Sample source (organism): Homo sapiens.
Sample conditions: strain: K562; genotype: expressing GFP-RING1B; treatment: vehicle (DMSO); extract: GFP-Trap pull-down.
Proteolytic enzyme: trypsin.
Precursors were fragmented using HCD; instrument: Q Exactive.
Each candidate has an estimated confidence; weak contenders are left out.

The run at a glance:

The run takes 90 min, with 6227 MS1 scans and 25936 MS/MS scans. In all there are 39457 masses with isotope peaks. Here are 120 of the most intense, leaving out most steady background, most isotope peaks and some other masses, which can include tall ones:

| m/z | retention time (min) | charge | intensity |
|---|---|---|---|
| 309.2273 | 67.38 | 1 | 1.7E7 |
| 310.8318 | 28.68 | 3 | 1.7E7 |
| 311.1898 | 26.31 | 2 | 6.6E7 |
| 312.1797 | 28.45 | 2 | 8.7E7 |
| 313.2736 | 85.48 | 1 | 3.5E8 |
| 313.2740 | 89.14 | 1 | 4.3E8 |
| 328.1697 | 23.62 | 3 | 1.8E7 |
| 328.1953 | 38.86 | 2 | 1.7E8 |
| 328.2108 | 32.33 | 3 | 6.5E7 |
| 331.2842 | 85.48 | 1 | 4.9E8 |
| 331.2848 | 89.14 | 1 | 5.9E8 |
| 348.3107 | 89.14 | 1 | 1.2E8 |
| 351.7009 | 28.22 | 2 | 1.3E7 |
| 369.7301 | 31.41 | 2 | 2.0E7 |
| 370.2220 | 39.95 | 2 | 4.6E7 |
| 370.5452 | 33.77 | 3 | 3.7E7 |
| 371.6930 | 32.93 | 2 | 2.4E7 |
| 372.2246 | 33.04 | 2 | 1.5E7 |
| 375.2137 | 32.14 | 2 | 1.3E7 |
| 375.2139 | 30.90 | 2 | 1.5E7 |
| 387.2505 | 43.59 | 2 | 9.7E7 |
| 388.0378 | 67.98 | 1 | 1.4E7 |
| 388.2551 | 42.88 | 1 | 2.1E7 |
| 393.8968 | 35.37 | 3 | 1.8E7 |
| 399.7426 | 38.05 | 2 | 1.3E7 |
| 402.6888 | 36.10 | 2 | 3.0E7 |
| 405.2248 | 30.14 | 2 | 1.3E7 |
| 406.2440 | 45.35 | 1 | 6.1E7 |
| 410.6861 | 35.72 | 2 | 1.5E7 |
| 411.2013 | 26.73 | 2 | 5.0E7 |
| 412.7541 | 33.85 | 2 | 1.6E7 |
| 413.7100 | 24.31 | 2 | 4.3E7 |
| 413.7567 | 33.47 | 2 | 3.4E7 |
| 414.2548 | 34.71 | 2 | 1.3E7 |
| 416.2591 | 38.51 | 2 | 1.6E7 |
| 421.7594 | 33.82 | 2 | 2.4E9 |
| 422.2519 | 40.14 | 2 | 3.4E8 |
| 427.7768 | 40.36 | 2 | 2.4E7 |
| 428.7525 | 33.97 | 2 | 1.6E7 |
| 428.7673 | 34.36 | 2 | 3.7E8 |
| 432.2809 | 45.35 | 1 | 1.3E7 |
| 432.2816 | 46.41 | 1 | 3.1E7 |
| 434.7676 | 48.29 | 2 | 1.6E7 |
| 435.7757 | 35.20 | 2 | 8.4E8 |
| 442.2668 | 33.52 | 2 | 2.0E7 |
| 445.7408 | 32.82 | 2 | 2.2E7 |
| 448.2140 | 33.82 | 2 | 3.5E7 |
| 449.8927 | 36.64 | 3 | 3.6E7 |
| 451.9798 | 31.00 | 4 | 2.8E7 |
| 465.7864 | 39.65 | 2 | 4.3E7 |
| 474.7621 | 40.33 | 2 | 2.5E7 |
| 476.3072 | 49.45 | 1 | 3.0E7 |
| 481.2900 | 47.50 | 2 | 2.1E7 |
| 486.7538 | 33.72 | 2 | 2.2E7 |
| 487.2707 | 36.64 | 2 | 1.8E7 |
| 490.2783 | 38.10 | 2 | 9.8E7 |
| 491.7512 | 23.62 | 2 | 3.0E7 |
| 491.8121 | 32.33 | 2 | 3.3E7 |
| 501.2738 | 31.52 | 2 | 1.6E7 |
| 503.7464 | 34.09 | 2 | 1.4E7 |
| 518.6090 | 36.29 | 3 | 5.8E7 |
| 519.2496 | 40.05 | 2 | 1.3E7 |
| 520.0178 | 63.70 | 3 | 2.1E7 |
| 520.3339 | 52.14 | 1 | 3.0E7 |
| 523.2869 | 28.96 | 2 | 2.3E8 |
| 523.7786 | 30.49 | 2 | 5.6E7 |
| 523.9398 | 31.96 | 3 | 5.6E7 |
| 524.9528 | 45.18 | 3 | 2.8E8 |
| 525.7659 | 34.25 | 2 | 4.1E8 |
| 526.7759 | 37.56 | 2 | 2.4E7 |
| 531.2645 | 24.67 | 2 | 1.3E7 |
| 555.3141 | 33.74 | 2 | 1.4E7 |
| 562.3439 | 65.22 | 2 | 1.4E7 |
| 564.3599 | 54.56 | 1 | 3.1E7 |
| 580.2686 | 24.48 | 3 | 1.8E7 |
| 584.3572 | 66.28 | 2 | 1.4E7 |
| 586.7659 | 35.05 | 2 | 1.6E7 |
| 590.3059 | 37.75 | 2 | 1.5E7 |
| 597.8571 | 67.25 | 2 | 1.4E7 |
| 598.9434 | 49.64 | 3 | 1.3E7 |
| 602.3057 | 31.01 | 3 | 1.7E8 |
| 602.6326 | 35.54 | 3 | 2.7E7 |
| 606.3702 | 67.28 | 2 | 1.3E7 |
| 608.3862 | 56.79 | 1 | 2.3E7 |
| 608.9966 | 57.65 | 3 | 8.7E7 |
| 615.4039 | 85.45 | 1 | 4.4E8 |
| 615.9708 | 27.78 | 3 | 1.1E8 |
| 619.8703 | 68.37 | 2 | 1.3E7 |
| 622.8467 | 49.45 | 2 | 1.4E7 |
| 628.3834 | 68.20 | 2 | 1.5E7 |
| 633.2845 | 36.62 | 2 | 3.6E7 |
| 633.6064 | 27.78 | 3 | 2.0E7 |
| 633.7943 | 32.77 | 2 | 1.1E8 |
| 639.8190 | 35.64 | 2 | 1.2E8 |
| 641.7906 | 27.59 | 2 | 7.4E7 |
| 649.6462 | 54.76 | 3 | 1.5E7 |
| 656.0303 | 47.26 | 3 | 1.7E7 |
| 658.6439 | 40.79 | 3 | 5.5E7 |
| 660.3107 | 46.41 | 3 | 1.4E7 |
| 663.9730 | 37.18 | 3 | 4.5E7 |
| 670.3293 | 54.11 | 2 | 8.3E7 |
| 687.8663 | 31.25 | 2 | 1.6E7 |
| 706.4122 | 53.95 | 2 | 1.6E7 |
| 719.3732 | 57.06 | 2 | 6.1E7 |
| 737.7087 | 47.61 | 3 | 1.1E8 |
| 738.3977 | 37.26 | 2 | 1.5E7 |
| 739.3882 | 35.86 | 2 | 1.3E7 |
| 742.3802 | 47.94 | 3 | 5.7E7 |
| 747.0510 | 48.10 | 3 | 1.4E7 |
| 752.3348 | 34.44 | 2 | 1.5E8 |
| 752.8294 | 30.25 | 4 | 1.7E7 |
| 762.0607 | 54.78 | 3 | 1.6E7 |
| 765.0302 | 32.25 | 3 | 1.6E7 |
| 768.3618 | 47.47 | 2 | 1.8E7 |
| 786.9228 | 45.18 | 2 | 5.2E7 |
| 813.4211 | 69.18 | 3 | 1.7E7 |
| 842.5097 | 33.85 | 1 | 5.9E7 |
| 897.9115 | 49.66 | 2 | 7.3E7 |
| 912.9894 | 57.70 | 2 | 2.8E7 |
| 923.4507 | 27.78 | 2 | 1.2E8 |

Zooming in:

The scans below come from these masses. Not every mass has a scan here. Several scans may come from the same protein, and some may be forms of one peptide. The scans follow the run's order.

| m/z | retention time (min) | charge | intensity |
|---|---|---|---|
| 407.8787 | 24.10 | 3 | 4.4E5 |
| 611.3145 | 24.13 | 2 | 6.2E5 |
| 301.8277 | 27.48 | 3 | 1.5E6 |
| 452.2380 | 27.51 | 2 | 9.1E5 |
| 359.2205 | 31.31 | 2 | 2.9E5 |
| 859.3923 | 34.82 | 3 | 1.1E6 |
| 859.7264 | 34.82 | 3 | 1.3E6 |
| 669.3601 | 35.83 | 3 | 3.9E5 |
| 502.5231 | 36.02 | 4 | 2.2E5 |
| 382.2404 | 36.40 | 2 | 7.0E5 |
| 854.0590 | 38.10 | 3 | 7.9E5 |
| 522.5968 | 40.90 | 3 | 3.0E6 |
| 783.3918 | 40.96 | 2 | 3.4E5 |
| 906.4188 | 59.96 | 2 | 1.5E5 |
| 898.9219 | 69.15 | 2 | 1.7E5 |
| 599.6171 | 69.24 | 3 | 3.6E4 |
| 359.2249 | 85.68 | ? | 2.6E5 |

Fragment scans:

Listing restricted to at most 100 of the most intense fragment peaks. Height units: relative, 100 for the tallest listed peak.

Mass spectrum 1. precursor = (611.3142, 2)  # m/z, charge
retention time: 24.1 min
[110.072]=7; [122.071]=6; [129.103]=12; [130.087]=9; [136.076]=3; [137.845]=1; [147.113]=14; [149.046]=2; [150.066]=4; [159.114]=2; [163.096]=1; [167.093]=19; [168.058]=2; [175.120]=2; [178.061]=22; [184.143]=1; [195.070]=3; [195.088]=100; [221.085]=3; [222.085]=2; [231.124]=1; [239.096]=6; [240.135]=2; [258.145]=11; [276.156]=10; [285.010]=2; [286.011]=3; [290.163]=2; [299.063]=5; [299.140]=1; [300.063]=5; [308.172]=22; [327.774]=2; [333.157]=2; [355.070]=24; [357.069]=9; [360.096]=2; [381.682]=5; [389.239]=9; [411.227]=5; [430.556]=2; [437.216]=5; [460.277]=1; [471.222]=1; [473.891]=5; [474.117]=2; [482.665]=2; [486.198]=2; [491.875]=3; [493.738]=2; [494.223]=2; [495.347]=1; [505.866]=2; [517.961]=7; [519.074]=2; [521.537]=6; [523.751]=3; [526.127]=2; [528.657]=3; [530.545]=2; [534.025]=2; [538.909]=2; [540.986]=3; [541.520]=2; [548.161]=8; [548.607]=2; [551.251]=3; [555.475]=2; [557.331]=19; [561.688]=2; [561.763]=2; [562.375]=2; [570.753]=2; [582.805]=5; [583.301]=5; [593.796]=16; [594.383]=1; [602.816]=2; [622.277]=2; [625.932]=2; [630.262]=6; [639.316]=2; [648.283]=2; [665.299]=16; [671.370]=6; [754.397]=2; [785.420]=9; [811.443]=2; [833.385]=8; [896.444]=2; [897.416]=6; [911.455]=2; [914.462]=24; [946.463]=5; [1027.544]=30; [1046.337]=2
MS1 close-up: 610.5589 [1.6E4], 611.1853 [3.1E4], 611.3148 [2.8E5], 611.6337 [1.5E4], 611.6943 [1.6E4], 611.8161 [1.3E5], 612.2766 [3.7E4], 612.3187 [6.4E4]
Suggested sequence: GHLENNPALEK
Match confidence: confident, 99%
From: Large ribosomal subunit protein uL10 (RPLP0, P05388) (or a close relative)
What each peak is:
mz,ion
110.072,immonium H
129.103,y1-H2O
130.087,y1-NH3
147.113,y1
167.093,a2
195.088,b2
258.145,y2-H2O
276.156,y2
290.163,b3-H2O
308.172,b3
333.157,b6 2+
381.682,b7 2+
389.239,y3
411.227,int(PALE)
437.216,b4
460.277,y4
471.222,int(LENN)
551.251,b5
557.331,y5
582.805,y10 2+
648.283,b6-NH3
665.299,b6
671.370,y6
785.420,y7
833.385,b8
896.444,y8-H2O
914.462,y8
1027.544,y9

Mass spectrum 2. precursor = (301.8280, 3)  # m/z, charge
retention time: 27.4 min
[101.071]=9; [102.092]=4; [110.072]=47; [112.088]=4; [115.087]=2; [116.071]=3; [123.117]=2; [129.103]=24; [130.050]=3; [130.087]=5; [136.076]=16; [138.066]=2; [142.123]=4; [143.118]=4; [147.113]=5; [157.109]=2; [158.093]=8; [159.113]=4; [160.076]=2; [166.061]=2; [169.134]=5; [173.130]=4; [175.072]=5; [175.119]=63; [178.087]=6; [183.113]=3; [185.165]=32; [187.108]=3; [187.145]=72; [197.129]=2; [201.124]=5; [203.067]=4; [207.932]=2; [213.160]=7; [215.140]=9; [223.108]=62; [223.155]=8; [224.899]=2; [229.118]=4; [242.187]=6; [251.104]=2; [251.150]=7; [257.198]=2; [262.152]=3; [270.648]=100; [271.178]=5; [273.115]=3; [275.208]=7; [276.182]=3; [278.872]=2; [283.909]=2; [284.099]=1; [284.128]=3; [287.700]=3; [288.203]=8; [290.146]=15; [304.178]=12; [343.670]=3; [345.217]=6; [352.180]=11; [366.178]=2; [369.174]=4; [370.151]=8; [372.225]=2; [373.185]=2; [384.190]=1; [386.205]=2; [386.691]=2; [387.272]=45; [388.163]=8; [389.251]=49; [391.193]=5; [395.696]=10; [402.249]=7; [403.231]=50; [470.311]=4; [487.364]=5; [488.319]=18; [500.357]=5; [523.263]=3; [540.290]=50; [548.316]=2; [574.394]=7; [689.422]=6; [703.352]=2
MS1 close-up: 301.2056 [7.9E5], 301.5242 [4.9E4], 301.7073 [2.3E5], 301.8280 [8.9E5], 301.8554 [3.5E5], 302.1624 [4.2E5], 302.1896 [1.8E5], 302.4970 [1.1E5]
Suggested sequence: LSYHIDR
Match confidence: confident, 99%
From: Polycomb protein SCMH1 (SCMH1, Q96GD3)
What each peak is:
mz,ion
110.072,immonium H
112.088,immonium R-NH3
136.076,immonium Y
157.109,y1-H2O
158.093,y1-NH3
173.130,a2
175.119,y1
183.113,b2-H2O
201.124,b2
223.108,int(SY-CO)
223.155,int(HI-CO)
229.118,int(ID)
251.104,int(SY)
251.150,int(HI)
270.648,y4 2+
290.146,y2
343.670,y5-NH3 2+
352.180,y5 2+
366.178,int(HID)
370.151,int(SYH-H2O)
386.205,y3-NH3
386.691,y6-H2O 2+
388.163,int(SYH)
395.696,y6 2+
403.231,y3
523.263,y4-NH3
540.290,y4
703.352,y5

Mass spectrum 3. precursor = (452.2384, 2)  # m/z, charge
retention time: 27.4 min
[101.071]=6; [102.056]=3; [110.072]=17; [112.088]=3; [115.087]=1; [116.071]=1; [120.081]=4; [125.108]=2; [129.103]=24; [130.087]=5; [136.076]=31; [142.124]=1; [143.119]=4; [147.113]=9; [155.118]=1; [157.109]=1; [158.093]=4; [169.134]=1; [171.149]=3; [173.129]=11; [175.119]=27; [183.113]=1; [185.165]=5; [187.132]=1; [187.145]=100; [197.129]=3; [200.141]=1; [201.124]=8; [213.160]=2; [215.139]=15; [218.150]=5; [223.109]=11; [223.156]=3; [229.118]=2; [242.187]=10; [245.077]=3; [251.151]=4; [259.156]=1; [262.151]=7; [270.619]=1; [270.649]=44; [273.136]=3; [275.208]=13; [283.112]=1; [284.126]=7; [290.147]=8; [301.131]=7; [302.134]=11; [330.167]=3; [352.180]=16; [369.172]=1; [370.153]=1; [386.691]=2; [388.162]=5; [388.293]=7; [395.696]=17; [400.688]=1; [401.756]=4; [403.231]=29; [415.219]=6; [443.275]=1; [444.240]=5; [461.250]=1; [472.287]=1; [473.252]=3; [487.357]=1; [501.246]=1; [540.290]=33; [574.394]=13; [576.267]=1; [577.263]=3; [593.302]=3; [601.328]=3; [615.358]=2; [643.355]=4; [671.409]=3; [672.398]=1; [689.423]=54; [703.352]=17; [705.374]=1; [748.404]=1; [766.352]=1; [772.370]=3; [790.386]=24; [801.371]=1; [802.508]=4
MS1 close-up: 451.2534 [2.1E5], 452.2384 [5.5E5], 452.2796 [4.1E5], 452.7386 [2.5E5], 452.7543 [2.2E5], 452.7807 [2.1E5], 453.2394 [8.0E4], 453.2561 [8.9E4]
Same neutral mass as scan 2, in a different charge state and at about the same time. Recurring here: that scan's y1, y2, y3, y4, y4 2+, y5, y5 2+ and y6 2+.
Suggested sequence: LSYHIDR
Match confidence: confident, 99%
From: Polycomb protein SCMH1 (SCMH1, Q96GD3)
What each peak is:
mz,ion
110.072,immonium H
112.088,immonium R-NH3
136.076,immonium Y
157.109,y1-H2O
158.093,y1-NH3
173.129,a2
175.119,y1
183.113,b2-H2O
201.124,b2
223.156,int(HI-CO)
229.118,int(ID)
251.151,int(HI)
270.649,y4 2+
273.136,int(YH-CO)
290.147,y2
301.131,int(YH)
352.180,y5 2+
370.153,int(SYH-H2O)
386.691,y6-H2O 2+
388.162,int(SYH)
395.696,y6 2+
403.231,y3
473.252,a4
501.246,b4
540.290,y4
703.352,y5
772.370,y6-H2O
790.386,y6
Likely also present: TLDSVLKK, charge 2, m/z 452.28; its peaks: y1 147.113, b2 215.139, y2 275.208, b3 330.167, y3 388.293, y4 487.357, y5 574.394, y6 689.423, y7 802.508

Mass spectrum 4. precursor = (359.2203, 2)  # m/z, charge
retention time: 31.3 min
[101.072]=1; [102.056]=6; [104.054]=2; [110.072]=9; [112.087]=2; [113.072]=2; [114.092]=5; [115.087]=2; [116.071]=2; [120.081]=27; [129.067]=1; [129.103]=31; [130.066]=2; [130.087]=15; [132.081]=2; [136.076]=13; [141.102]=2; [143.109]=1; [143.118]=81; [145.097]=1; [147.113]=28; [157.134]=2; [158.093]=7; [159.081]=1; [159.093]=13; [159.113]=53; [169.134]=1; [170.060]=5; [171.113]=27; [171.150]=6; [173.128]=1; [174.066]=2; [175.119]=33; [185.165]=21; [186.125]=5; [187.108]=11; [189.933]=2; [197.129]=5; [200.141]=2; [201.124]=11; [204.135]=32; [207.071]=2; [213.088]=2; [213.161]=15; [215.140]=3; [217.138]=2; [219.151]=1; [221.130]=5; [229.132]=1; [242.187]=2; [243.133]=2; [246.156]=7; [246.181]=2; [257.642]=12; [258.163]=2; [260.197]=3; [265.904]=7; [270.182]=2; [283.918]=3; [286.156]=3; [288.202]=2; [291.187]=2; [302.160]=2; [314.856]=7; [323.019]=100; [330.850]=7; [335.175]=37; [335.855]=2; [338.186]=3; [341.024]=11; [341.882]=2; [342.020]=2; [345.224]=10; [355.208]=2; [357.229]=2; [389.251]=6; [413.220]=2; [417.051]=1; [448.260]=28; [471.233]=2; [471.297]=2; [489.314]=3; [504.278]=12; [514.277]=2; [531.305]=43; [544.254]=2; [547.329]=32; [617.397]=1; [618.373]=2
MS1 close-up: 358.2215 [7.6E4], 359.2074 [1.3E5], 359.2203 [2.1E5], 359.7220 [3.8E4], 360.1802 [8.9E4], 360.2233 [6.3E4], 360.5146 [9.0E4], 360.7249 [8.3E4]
Suggested sequence: AVVLMGK
Match confidence: leaning, 70%
Runners-up: none of these - doubtful, 30%
From: Large ribosomal subunit protein uL10 (RPLP0, P05388), if the peptide is right
What each peak is:
mz,ion
104.054,immonium M
129.103,y1-H2O
130.087,y1-NH3
143.118,a2
147.113,y1
171.113,b2
186.125,y2-H2O
187.108,y2-NH3
204.135,y2
242.187,a3
270.182,b3
335.175,y3
448.260,y4
547.329,y5

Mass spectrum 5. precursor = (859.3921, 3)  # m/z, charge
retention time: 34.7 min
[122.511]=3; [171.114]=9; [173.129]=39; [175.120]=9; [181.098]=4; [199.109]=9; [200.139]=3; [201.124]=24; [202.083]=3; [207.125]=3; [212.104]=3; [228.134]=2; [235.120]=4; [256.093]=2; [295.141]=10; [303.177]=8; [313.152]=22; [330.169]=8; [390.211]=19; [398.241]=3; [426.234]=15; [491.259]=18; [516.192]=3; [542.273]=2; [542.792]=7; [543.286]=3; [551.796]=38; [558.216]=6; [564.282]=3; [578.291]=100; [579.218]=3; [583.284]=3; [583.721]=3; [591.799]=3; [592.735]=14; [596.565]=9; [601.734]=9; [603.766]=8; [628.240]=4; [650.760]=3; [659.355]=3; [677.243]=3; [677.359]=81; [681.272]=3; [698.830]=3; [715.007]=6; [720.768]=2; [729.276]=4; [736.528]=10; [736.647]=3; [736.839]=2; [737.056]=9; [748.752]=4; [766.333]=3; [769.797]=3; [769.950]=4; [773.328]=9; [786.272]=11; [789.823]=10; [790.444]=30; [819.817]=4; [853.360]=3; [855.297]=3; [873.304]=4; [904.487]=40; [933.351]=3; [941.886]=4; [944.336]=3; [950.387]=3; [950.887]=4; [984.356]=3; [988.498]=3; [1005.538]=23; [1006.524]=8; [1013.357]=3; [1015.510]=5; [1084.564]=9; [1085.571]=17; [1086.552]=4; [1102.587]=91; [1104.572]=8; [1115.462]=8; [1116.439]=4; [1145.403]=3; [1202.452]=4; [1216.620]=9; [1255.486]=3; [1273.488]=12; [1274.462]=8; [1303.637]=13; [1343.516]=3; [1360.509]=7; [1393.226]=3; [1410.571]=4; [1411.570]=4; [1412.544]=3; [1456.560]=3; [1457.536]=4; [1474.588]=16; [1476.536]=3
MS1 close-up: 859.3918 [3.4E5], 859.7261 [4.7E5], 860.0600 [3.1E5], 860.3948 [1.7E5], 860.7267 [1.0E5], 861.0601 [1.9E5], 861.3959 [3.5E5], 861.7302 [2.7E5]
Suggested sequence: SLEPHSDSM[+15.9949]DSASNPTNLVSTSQR
Match confidence: confident, 99%
From: Polycomb protein SCMH1 (SCMH1, Q96GD3)
What each peak is:
mz,ion
171.114,int(PT-CO)
173.129,a2
175.120,y1
181.098,int(PT-H2O)
199.109,int(PT)
200.139,int(NL-CO)
201.124,b2
202.083,int(SN)
207.125,int(PH-CO)
212.104,int(NP)
228.134,int(NL)
235.120,int(PH)
295.141,int(NPT-H2O)
303.177,y2
313.152,int(NPT)
330.169,b3
390.211,y3
426.234,int(PTNL)
491.259,y4
542.792,y10-H2O 2+
543.286,y10-NH3 2+
551.796,y10 2+
558.216,b10 2+
564.282,b5
578.291,y5
592.735,b11-H2O 2+
601.734,b11 2+
628.240,b12-H2O 2+
659.355,y6-H2O
677.359,y6
729.276,b14-NH3 2+
766.333,b7
790.444,y7
853.360,b8
904.487,y8
941.886,b18-NH3 2+
950.387,b18 2+
950.887,b18 2+ 13C
988.498,y9-NH3
1005.538,y9
1084.564,y10-H2O
1085.571,y10-NH3
1102.587,y10
1202.452,b11
1216.620,y11
1255.486,b12-H2O
1273.488,b12
1303.637,y12
1360.509,b13
1410.571,b14-CH4SO
1411.570,b14-CH4SO 13C
1456.560,b14-H2O
1457.536,b14-NH3
1474.588,b14

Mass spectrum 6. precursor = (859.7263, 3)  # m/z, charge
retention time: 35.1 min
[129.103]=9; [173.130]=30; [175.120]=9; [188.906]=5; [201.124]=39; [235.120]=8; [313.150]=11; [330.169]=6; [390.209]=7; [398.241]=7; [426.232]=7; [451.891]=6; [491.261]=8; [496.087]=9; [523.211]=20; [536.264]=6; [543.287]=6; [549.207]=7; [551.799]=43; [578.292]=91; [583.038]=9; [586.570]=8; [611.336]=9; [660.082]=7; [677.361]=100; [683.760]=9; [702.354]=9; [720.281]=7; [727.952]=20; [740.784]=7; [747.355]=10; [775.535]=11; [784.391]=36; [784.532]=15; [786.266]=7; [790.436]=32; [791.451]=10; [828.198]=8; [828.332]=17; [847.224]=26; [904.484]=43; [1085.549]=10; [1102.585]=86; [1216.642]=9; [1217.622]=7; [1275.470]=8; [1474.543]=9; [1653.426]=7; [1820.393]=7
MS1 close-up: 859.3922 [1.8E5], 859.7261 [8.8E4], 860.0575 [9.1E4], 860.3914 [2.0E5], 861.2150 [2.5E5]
Suggested sequence: SLEPHSDSM[+15.9949]DSASNPTNLVSTSQR picked at isotope +1
Match confidence: fairly confident, 85%
Runners-up: none of these - doubtful, 15%
From: Polycomb protein SCMH1 (SCMH1, Q96GD3)
What each peak is:
mz,ion
173.130,a2
175.120,y1
201.124,b2
235.120,int(PH)
313.150,int(NPT)
330.169,b3
390.209,y3
491.261,y4
543.287,y10-NH3 2+
549.207,b10-H2O 2+
551.799,y10 2+
578.292,y5
677.361,y6
790.436,y7
828.332,b16-NH3 2+
904.484,y8
1085.549,y10-NH3
1102.585,y10
1216.642,y11

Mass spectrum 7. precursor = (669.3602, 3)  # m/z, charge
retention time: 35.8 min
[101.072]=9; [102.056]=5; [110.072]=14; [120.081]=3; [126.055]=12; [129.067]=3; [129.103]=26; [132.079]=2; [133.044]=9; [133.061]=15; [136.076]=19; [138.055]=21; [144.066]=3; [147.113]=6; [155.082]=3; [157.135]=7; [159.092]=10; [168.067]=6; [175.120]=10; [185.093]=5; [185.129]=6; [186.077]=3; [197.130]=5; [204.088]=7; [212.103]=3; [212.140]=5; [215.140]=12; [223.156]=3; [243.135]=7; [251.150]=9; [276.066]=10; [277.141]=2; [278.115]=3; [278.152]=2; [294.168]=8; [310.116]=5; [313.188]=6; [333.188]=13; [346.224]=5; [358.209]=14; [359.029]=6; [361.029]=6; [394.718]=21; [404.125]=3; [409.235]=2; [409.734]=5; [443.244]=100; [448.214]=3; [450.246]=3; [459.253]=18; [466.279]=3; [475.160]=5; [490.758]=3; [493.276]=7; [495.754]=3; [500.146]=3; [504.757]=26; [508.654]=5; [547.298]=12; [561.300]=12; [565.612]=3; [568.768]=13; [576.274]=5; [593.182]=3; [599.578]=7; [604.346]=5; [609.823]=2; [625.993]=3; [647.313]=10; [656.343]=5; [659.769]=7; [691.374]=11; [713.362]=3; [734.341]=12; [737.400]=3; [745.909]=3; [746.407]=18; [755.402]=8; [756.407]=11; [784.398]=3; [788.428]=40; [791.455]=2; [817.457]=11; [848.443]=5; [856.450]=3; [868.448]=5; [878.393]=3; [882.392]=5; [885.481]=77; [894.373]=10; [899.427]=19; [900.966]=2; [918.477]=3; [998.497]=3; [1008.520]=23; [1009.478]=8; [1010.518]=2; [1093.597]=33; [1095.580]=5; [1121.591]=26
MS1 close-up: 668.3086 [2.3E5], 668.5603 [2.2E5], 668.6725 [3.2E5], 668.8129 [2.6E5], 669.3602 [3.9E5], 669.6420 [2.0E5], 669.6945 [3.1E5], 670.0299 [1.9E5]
Suggested sequence: HRPLLSSC[+57.0215]GLPPSTASAVR
Match confidence: fairly confident, 90%
From: Polycomb protein SCMH1 (SCMH1, Q96GD3)
What each peak is:
mz,ion
110.072,immonium H
133.044,immonium C(cam)
175.120,y1
185.093,int(PS)
277.141,b2-NH3
294.168,b2
394.718,y8 2+
443.244,y9 2+
495.754,b9-H2O 2+
504.757,b9 2+
561.300,b10 2+
604.346,y6
609.823,b11 2+
691.374,y7
788.428,y8
791.455,b7
848.443,y17-NH3 2+
868.448,y9-NH3
885.481,y9
1093.597,a10
1121.591,b10

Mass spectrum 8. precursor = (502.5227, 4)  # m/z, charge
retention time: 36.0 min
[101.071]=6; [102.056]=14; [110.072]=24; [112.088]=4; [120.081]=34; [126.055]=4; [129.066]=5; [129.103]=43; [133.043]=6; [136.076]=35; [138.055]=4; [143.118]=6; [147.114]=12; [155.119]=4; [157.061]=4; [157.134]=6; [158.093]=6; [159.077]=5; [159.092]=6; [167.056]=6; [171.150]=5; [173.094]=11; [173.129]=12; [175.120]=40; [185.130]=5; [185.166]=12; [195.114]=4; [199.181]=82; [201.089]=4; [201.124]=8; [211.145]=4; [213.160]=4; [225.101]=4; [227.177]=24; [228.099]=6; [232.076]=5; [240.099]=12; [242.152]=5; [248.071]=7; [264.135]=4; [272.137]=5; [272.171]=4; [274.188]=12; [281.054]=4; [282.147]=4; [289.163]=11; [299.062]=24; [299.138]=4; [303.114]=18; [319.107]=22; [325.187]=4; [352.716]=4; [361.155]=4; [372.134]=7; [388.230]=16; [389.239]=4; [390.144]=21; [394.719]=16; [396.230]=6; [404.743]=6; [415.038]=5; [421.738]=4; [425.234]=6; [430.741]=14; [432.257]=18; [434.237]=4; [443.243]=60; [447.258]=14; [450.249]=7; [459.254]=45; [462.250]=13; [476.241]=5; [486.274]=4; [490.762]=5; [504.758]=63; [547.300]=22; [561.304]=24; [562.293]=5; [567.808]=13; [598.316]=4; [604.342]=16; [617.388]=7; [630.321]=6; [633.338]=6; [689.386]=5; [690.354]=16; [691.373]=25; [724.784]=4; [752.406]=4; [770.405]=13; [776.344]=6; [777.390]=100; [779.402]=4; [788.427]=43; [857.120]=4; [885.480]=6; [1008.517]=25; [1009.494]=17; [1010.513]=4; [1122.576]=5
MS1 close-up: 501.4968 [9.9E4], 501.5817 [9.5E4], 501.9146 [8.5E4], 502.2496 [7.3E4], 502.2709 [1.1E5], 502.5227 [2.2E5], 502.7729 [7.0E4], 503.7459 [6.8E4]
Suggested sequence: HRPLLSSC[+57.0215]GLPPSTASAVR picked at isotope +1
Match confidence: confident, 99%
From: Polycomb protein SCMH1 (SCMH1, Q96GD3)
What each peak is:
mz,ion
110.072,immonium H
112.088,immonium R-NH3
133.043,immonium C(cam)
158.093,y1-NH3
175.120,y1
264.135,int(PPS-H2O)
274.188,y2
282.147,int(PPS)
352.716,b6 2+
394.719,y8 2+
396.230,b7 2+
432.257,y4
434.237,y9-H2O 2+
443.243,y9 2+
476.241,b8 2+
486.274,y5-NH3
504.758,b9 2+
561.304,b10 2+
604.342,y6
617.388,b5
691.373,y7
779.402,b15-NH3 2+
788.427,y8
885.480,y9
1008.517,b9

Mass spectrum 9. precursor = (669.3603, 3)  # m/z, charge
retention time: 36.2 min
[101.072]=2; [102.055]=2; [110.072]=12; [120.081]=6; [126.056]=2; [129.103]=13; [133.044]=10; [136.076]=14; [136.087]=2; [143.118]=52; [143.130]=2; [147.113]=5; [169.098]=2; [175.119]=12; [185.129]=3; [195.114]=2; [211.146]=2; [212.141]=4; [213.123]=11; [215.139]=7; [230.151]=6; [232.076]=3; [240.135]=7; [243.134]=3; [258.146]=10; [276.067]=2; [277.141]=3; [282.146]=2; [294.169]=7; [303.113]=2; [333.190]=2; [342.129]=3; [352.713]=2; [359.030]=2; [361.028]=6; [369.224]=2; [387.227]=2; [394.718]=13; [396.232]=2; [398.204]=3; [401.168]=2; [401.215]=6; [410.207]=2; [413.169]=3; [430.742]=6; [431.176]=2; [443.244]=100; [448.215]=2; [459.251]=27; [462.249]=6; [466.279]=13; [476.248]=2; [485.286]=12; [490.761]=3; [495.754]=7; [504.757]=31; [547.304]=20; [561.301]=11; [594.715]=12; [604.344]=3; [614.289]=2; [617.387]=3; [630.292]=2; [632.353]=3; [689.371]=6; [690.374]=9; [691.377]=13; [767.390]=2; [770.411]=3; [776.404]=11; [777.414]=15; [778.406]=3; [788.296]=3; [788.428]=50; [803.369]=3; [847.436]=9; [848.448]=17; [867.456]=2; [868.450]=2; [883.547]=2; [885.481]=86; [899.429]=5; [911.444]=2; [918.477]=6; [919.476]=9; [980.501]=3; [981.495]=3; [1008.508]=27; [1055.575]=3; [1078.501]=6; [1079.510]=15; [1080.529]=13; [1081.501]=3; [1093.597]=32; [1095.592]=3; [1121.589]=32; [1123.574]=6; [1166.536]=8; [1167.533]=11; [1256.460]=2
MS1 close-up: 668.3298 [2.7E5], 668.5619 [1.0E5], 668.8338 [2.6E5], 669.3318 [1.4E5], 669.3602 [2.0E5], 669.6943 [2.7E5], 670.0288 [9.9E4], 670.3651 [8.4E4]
The same precursor as scan 7 and at about the same time. Shared peaks include that scan's b10 2+, y1, y6, y7, y8, y8 2+, y9 and y9 2+.
Suggested sequence: HRPLLSSC[+57.0215]GLPPSTASAVR
Match confidence: confident, 99%
From: Polycomb protein SCMH1 (SCMH1, Q96GD3)
What each peak is:
mz,ion
110.072,immonium H
133.044,immonium C(cam)
175.119,y1
195.114,int(PP)
211.146,int(PL)
240.135,int(SAV-H2O)
258.146,int(SAV)
277.141,b2-NH3
282.146,int(PPS)
294.169,b2
352.713,b6 2+
387.227,b7-H2O 2+
394.718,y8 2+
396.232,b7 2+
443.244,y9 2+
476.248,b8 2+
485.286,y5-H2O
495.754,b9-H2O 2+
504.757,b9 2+
561.301,b10 2+
604.344,y6
617.387,b5
691.377,y7
770.411,y8-H2O
788.428,y8
848.448,y17-NH3 2+
868.450,y9-NH3
885.481,y9
1008.508,b9
1055.575,y11
1093.597,a10
1121.589,b10

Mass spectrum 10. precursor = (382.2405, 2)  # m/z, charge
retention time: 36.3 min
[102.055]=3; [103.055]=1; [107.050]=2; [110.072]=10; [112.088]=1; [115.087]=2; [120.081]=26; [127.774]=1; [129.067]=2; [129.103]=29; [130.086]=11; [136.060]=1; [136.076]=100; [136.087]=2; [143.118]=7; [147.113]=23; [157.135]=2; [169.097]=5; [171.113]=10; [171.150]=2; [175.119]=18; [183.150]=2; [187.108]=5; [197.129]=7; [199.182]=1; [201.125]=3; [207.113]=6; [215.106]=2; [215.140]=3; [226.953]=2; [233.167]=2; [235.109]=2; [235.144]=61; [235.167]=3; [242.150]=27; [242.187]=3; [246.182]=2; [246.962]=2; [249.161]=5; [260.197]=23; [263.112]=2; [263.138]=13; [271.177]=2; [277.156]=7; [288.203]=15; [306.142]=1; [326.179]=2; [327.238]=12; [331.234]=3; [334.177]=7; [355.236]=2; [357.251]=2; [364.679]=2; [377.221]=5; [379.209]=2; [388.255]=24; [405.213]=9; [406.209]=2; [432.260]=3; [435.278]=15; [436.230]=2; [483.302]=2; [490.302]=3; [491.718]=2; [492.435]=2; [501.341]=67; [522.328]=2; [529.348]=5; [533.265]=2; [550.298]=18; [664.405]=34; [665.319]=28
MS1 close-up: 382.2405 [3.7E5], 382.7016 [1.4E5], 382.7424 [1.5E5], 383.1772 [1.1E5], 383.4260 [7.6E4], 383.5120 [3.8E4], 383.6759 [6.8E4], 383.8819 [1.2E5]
Suggested sequence: VYLGALK
Match confidence: fairly confident, 95%
From: Pre-mRNA-processing-splicing factor 8 (PRPF8, Q6P2Q9)
What each peak is:
mz,ion
129.067,int(GA)
129.103,y1-H2O
130.086,y1-NH3
136.076,immonium Y
143.118,int(LG-CO)
147.113,y1
171.113,int(LG)
235.144,a2
242.150,int(LGA)
242.187,y2-H2O
249.161,int(YL-CO)
260.197,y2
263.138,b2
277.156,int(YL)
331.234,y3
334.177,int(YLG)
355.236,int(LGAL)
388.255,y4
405.213,int(YLGA)
501.341,y5
664.405,y6

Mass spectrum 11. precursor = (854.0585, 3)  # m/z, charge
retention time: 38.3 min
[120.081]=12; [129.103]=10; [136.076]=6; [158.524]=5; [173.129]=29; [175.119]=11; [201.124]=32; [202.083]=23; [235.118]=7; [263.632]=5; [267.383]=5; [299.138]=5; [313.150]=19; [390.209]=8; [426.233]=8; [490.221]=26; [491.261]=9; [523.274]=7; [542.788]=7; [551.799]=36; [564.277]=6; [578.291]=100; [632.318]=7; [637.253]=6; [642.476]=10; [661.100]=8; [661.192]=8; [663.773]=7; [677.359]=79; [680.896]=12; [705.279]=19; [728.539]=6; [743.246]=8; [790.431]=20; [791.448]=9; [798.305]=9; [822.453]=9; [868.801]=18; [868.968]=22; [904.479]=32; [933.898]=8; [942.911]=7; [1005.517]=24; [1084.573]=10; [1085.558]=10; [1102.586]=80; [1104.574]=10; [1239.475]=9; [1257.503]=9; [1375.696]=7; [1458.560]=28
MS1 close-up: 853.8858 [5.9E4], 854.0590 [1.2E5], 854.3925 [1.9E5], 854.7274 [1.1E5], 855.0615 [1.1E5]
Relative to scan 5, the neutral mass is about 16.00 Da lighter. Recurring here: that scan's y4, y5, y6, y7, y8, y9, y10 and y10 2+. Shifted by that mass: that scan's b12 to 1257.503, b14 to 1458.560.
Suggested sequence: SLEPHSDSMDSASNPTNLVSTSQR
Match confidence: confident, 99%
From: Polycomb protein SCMH1 (SCMH1, Q96GD3)
What each peak is:
mz,ion
173.129,a2
175.119,y1
201.124,b2
202.083,int(SN)
235.118,int(PH)
299.138,int(SNP)
313.150,int(NPT)
390.209,y3
426.233,int(PTNL)
491.261,y4
542.788,y10-H2O 2+
551.799,y10 2+
564.277,b5
578.291,y5
663.773,b13-H2O 2+
677.359,y6
790.431,y7
904.479,y8
933.898,b18-NH3 2+
1005.517,y9
1084.573,y10-H2O
1085.558,y10-NH3
1102.586,y10
1239.475,b12-H2O
1257.503,b12
1458.560,b14

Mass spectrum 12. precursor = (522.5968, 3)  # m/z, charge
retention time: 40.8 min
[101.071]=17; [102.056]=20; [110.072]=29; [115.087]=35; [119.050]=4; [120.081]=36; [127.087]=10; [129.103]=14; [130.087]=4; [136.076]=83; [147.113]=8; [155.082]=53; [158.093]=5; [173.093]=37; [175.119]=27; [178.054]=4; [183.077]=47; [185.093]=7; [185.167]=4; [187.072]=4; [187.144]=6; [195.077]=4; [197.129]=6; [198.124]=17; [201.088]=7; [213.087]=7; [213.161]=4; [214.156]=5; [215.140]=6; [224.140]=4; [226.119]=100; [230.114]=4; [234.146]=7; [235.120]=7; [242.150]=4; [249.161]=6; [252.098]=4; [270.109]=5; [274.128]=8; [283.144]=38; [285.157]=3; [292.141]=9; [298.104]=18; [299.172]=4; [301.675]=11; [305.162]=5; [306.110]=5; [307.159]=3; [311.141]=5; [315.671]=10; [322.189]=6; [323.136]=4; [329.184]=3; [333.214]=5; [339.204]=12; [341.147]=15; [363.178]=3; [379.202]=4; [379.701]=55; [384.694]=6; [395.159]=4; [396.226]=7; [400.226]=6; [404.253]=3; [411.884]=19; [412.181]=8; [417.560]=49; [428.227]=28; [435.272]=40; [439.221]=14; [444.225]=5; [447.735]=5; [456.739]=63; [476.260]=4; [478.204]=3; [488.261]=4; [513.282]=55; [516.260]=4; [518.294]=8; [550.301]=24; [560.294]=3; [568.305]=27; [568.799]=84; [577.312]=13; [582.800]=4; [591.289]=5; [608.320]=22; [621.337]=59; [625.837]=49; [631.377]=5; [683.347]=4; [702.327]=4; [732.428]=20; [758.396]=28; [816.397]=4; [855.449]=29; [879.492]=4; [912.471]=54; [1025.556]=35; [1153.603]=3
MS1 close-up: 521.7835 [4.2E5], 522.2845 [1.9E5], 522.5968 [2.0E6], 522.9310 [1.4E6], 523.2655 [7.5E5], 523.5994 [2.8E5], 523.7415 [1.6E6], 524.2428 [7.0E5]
Suggested sequence: EADPQLGPHADLFR
Match confidence: confident, 99%
From: Polycomb protein SCMH1 (SCMH1, Q96GD3)
What each peak is:
mz,ion
101.071,immonium Q
102.056,a1
110.072,immonium H
120.081,immonium F
127.087,int(GP-CO)
155.082,int(GP)
158.093,y1-NH3
173.093,a2
175.119,y1
183.077,b2-H2O
185.093,int(DP-CO)
187.072,int(AD)
198.124,int(PQ-CO)
201.088,b2
213.087,int(DP)
214.156,int(QL-CO)
226.119,int(PQ)
235.120,int(PH)
242.150,int(QL)
292.141,int(GPH)
298.104,b3-H2O
299.172,int(QLG)
305.162,y2-NH3
322.189,y2
339.204,int(PQL)
341.147,int(DPQ)
363.178,int(GPHA)
379.701,y6 2+
395.159,b4-H2O
396.226,int(PQLG)
412.181,int(ADPQ)
417.560,y11 3+
428.227,y7 2+
435.272,y3
447.735,y8-H2O 2+
456.739,y8 2+
513.282,y9 2+
550.301,y4
568.305,y10-H2O 2+
568.799,y10-NH3 2+
577.312,y10 2+
621.337,y5
625.837,y11 2+
683.347,y12 2+
758.396,y6
855.449,y7
912.471,y8
1025.556,y9

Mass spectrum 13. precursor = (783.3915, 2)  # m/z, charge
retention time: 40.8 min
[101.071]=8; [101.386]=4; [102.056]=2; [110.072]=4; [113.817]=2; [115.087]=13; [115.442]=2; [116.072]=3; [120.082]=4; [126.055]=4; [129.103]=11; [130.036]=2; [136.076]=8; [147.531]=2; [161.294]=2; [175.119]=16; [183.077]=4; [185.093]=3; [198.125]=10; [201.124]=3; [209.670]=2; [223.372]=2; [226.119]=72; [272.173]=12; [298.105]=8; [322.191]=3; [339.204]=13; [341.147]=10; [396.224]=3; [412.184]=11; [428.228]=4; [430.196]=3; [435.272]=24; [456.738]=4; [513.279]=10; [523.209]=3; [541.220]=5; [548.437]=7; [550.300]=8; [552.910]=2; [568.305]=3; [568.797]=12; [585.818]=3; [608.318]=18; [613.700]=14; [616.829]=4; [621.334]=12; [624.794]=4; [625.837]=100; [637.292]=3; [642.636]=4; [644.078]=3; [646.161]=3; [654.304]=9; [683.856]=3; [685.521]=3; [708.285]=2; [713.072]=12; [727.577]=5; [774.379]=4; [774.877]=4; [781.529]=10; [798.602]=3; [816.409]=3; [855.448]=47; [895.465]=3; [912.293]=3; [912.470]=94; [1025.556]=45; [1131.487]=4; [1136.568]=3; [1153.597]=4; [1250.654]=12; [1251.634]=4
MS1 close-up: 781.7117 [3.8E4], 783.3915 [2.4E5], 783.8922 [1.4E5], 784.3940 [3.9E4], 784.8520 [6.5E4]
The same neutral mass as scan 12, at another charge and at about the same time. The peaks in common include that scan's y5, y7, y7 2+, y8, y8 2+, y9, y9 2+ and y11 2+.
Suggested sequence: EADPQLGPHADLFR
Match confidence: confident, 99%
From: Polycomb protein SCMH1 (SCMH1, Q96GD3)
What each peak is:
mz,ion
101.071,immonium Q
102.056,a1
110.072,immonium H
120.082,immonium F
175.119,y1
183.077,b2-H2O
198.125,int(PQ-CO)
226.119,int(PQ)
298.105,b3-H2O
322.191,y2
339.204,int(PQL)
341.147,int(DPQ)
396.224,int(PQLG)
412.184,int(ADPQ)
428.228,y7 2+
435.272,y3
456.738,y8 2+
513.279,y9 2+
523.209,b5-H2O
541.220,b5
550.300,y4
568.305,y10-H2O 2+
568.797,y10-NH3 2+
616.829,y11-H2O 2+
621.334,y5
625.837,y11 2+
637.292,b6-NH3
654.304,b6
774.379,precursor-H2O 2+
774.877,precursor-NH3 2+
855.448,y7
912.470,y8
1025.556,y9
1136.568,y10-NH3
1153.597,y10
1250.654,y11

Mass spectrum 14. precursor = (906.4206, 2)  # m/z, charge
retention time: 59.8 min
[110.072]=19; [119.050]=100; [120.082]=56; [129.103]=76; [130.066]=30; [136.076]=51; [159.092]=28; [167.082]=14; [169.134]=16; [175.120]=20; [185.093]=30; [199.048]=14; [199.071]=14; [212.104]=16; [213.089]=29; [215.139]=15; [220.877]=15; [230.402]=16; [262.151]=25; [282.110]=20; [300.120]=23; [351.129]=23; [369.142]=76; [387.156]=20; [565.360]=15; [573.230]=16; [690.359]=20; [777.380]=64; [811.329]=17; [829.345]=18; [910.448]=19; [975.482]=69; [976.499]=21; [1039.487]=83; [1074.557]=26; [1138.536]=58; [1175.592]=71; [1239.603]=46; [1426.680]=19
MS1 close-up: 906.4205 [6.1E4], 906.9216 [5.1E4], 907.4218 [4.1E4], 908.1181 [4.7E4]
Suggested sequence: DPSSWTVEDVM[+15.9949]QFVR
Match confidence: confident, 99%
From: Polycomb protein SCMH1 (SCMH1, Q96GD3)
What each peak is:
mz,ion
120.082,immonium F
159.092,immonium W
175.120,y1
185.093,a2
213.089,b2
282.110,b3-H2O
300.120,b3
369.142,b4-H2O
387.156,b4
573.230,b5
910.448,y7
1039.487,y8
1074.557,y9-CH4SO
1138.536,y9
1239.603,y10

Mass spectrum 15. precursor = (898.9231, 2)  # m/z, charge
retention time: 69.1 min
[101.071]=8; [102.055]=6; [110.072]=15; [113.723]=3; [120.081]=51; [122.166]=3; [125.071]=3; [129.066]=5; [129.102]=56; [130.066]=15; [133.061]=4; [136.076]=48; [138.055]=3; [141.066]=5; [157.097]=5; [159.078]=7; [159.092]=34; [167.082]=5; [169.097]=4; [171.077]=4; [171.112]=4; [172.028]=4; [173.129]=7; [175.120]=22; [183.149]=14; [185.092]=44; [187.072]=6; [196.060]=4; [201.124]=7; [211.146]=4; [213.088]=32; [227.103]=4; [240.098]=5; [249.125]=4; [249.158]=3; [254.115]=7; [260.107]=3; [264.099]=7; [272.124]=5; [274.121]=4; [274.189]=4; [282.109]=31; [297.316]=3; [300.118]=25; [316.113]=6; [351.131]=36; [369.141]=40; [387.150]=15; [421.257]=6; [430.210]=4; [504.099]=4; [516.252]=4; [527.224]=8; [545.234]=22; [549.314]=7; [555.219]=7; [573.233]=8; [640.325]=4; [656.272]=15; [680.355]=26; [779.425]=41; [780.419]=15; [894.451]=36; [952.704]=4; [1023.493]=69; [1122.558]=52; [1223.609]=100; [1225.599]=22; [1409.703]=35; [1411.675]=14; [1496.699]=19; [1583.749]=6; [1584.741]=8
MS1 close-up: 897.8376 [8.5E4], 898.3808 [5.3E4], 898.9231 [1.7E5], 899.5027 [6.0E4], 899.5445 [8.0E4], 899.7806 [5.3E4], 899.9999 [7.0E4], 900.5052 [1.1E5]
Suggested sequence: DPSSWTVEDVMQFVR picked at isotope +1
Match confidence: confident, 99%
From: Polycomb protein SCMH1 (SCMH1, Q96GD3)
What each peak is:
mz,ion
101.071,immonium Q
102.055,immonium E
120.081,immonium F
159.092,immonium W
173.129,int(TV-CO)
175.120,y1
185.092,a2
201.124,int(TV)
213.088,b2
260.107,int(MQ)
272.124,a3
274.121,int(SW)
274.189,y2
282.109,b3-H2O
300.118,b3
369.141,b4-H2O
387.150,b4
421.257,y3
545.234,a5
549.314,y4
555.219,b5-H2O
573.233,b5
656.272,b6-H2O
680.355,y5
779.425,y6
894.451,y7
1023.493,y8
1122.558,y9
1223.609,y10
1409.703,y11
1496.699,y12
1583.749,y13
1584.741,y13 13C

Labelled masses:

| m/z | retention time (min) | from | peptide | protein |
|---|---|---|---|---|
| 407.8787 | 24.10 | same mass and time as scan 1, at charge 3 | GHLENNPALEK | RPLP0 (or a close relative) |
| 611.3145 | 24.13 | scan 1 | GHLENNPALEK | RPLP0 (or a close relative) |
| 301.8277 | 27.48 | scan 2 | LSYHIDR | SCMH1 |
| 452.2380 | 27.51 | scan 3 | LSYHIDR | SCMH1 |
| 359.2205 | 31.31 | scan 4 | AVVLMGK (uncertain) | RPLP0, if the peptide is right |
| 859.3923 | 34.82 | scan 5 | SLEPHSDSM[+15.9949]DSASNPTNLVSTSQR | SCMH1 |
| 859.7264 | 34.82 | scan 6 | SLEPHSDSM[+15.9949]DSASNPTNLVSTSQR picked at isotope +1 | SCMH1 |
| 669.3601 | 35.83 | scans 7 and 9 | HRPLLSSC[+57.0215]GLPPSTASAVR | SCMH1 |
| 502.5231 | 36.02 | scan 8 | HRPLLSSC[+57.0215]GLPPSTASAVR picked at isotope +1 | SCMH1 |
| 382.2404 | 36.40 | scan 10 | VYLGALK | PRPF8 |
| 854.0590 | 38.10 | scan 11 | SLEPHSDSMDSASNPTNLVSTSQR | SCMH1 |
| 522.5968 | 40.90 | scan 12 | EADPQLGPHADLFR | SCMH1 |
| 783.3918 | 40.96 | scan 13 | EADPQLGPHADLFR | SCMH1 |
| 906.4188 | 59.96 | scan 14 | DPSSWTVEDVM[+15.9949]QFVR | SCMH1 |
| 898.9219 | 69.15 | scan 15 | DPSSWTVEDVMQFVR picked at isotope +1 | SCMH1 |
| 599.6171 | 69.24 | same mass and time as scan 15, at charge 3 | DPSSWTVEDVMQFVR picked at isotope +1 | SCMH1 |
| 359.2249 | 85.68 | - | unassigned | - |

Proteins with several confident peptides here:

- Scans 2, 3, 5, 6, 7, 8, 9, 11, 12, 13, 14 and 15: 5 peptides of Polycomb protein SCMH1 (SCMH1, Q96GD3). These scans cover residues 502-544, 589-617 and 648-654 of its 660 residues.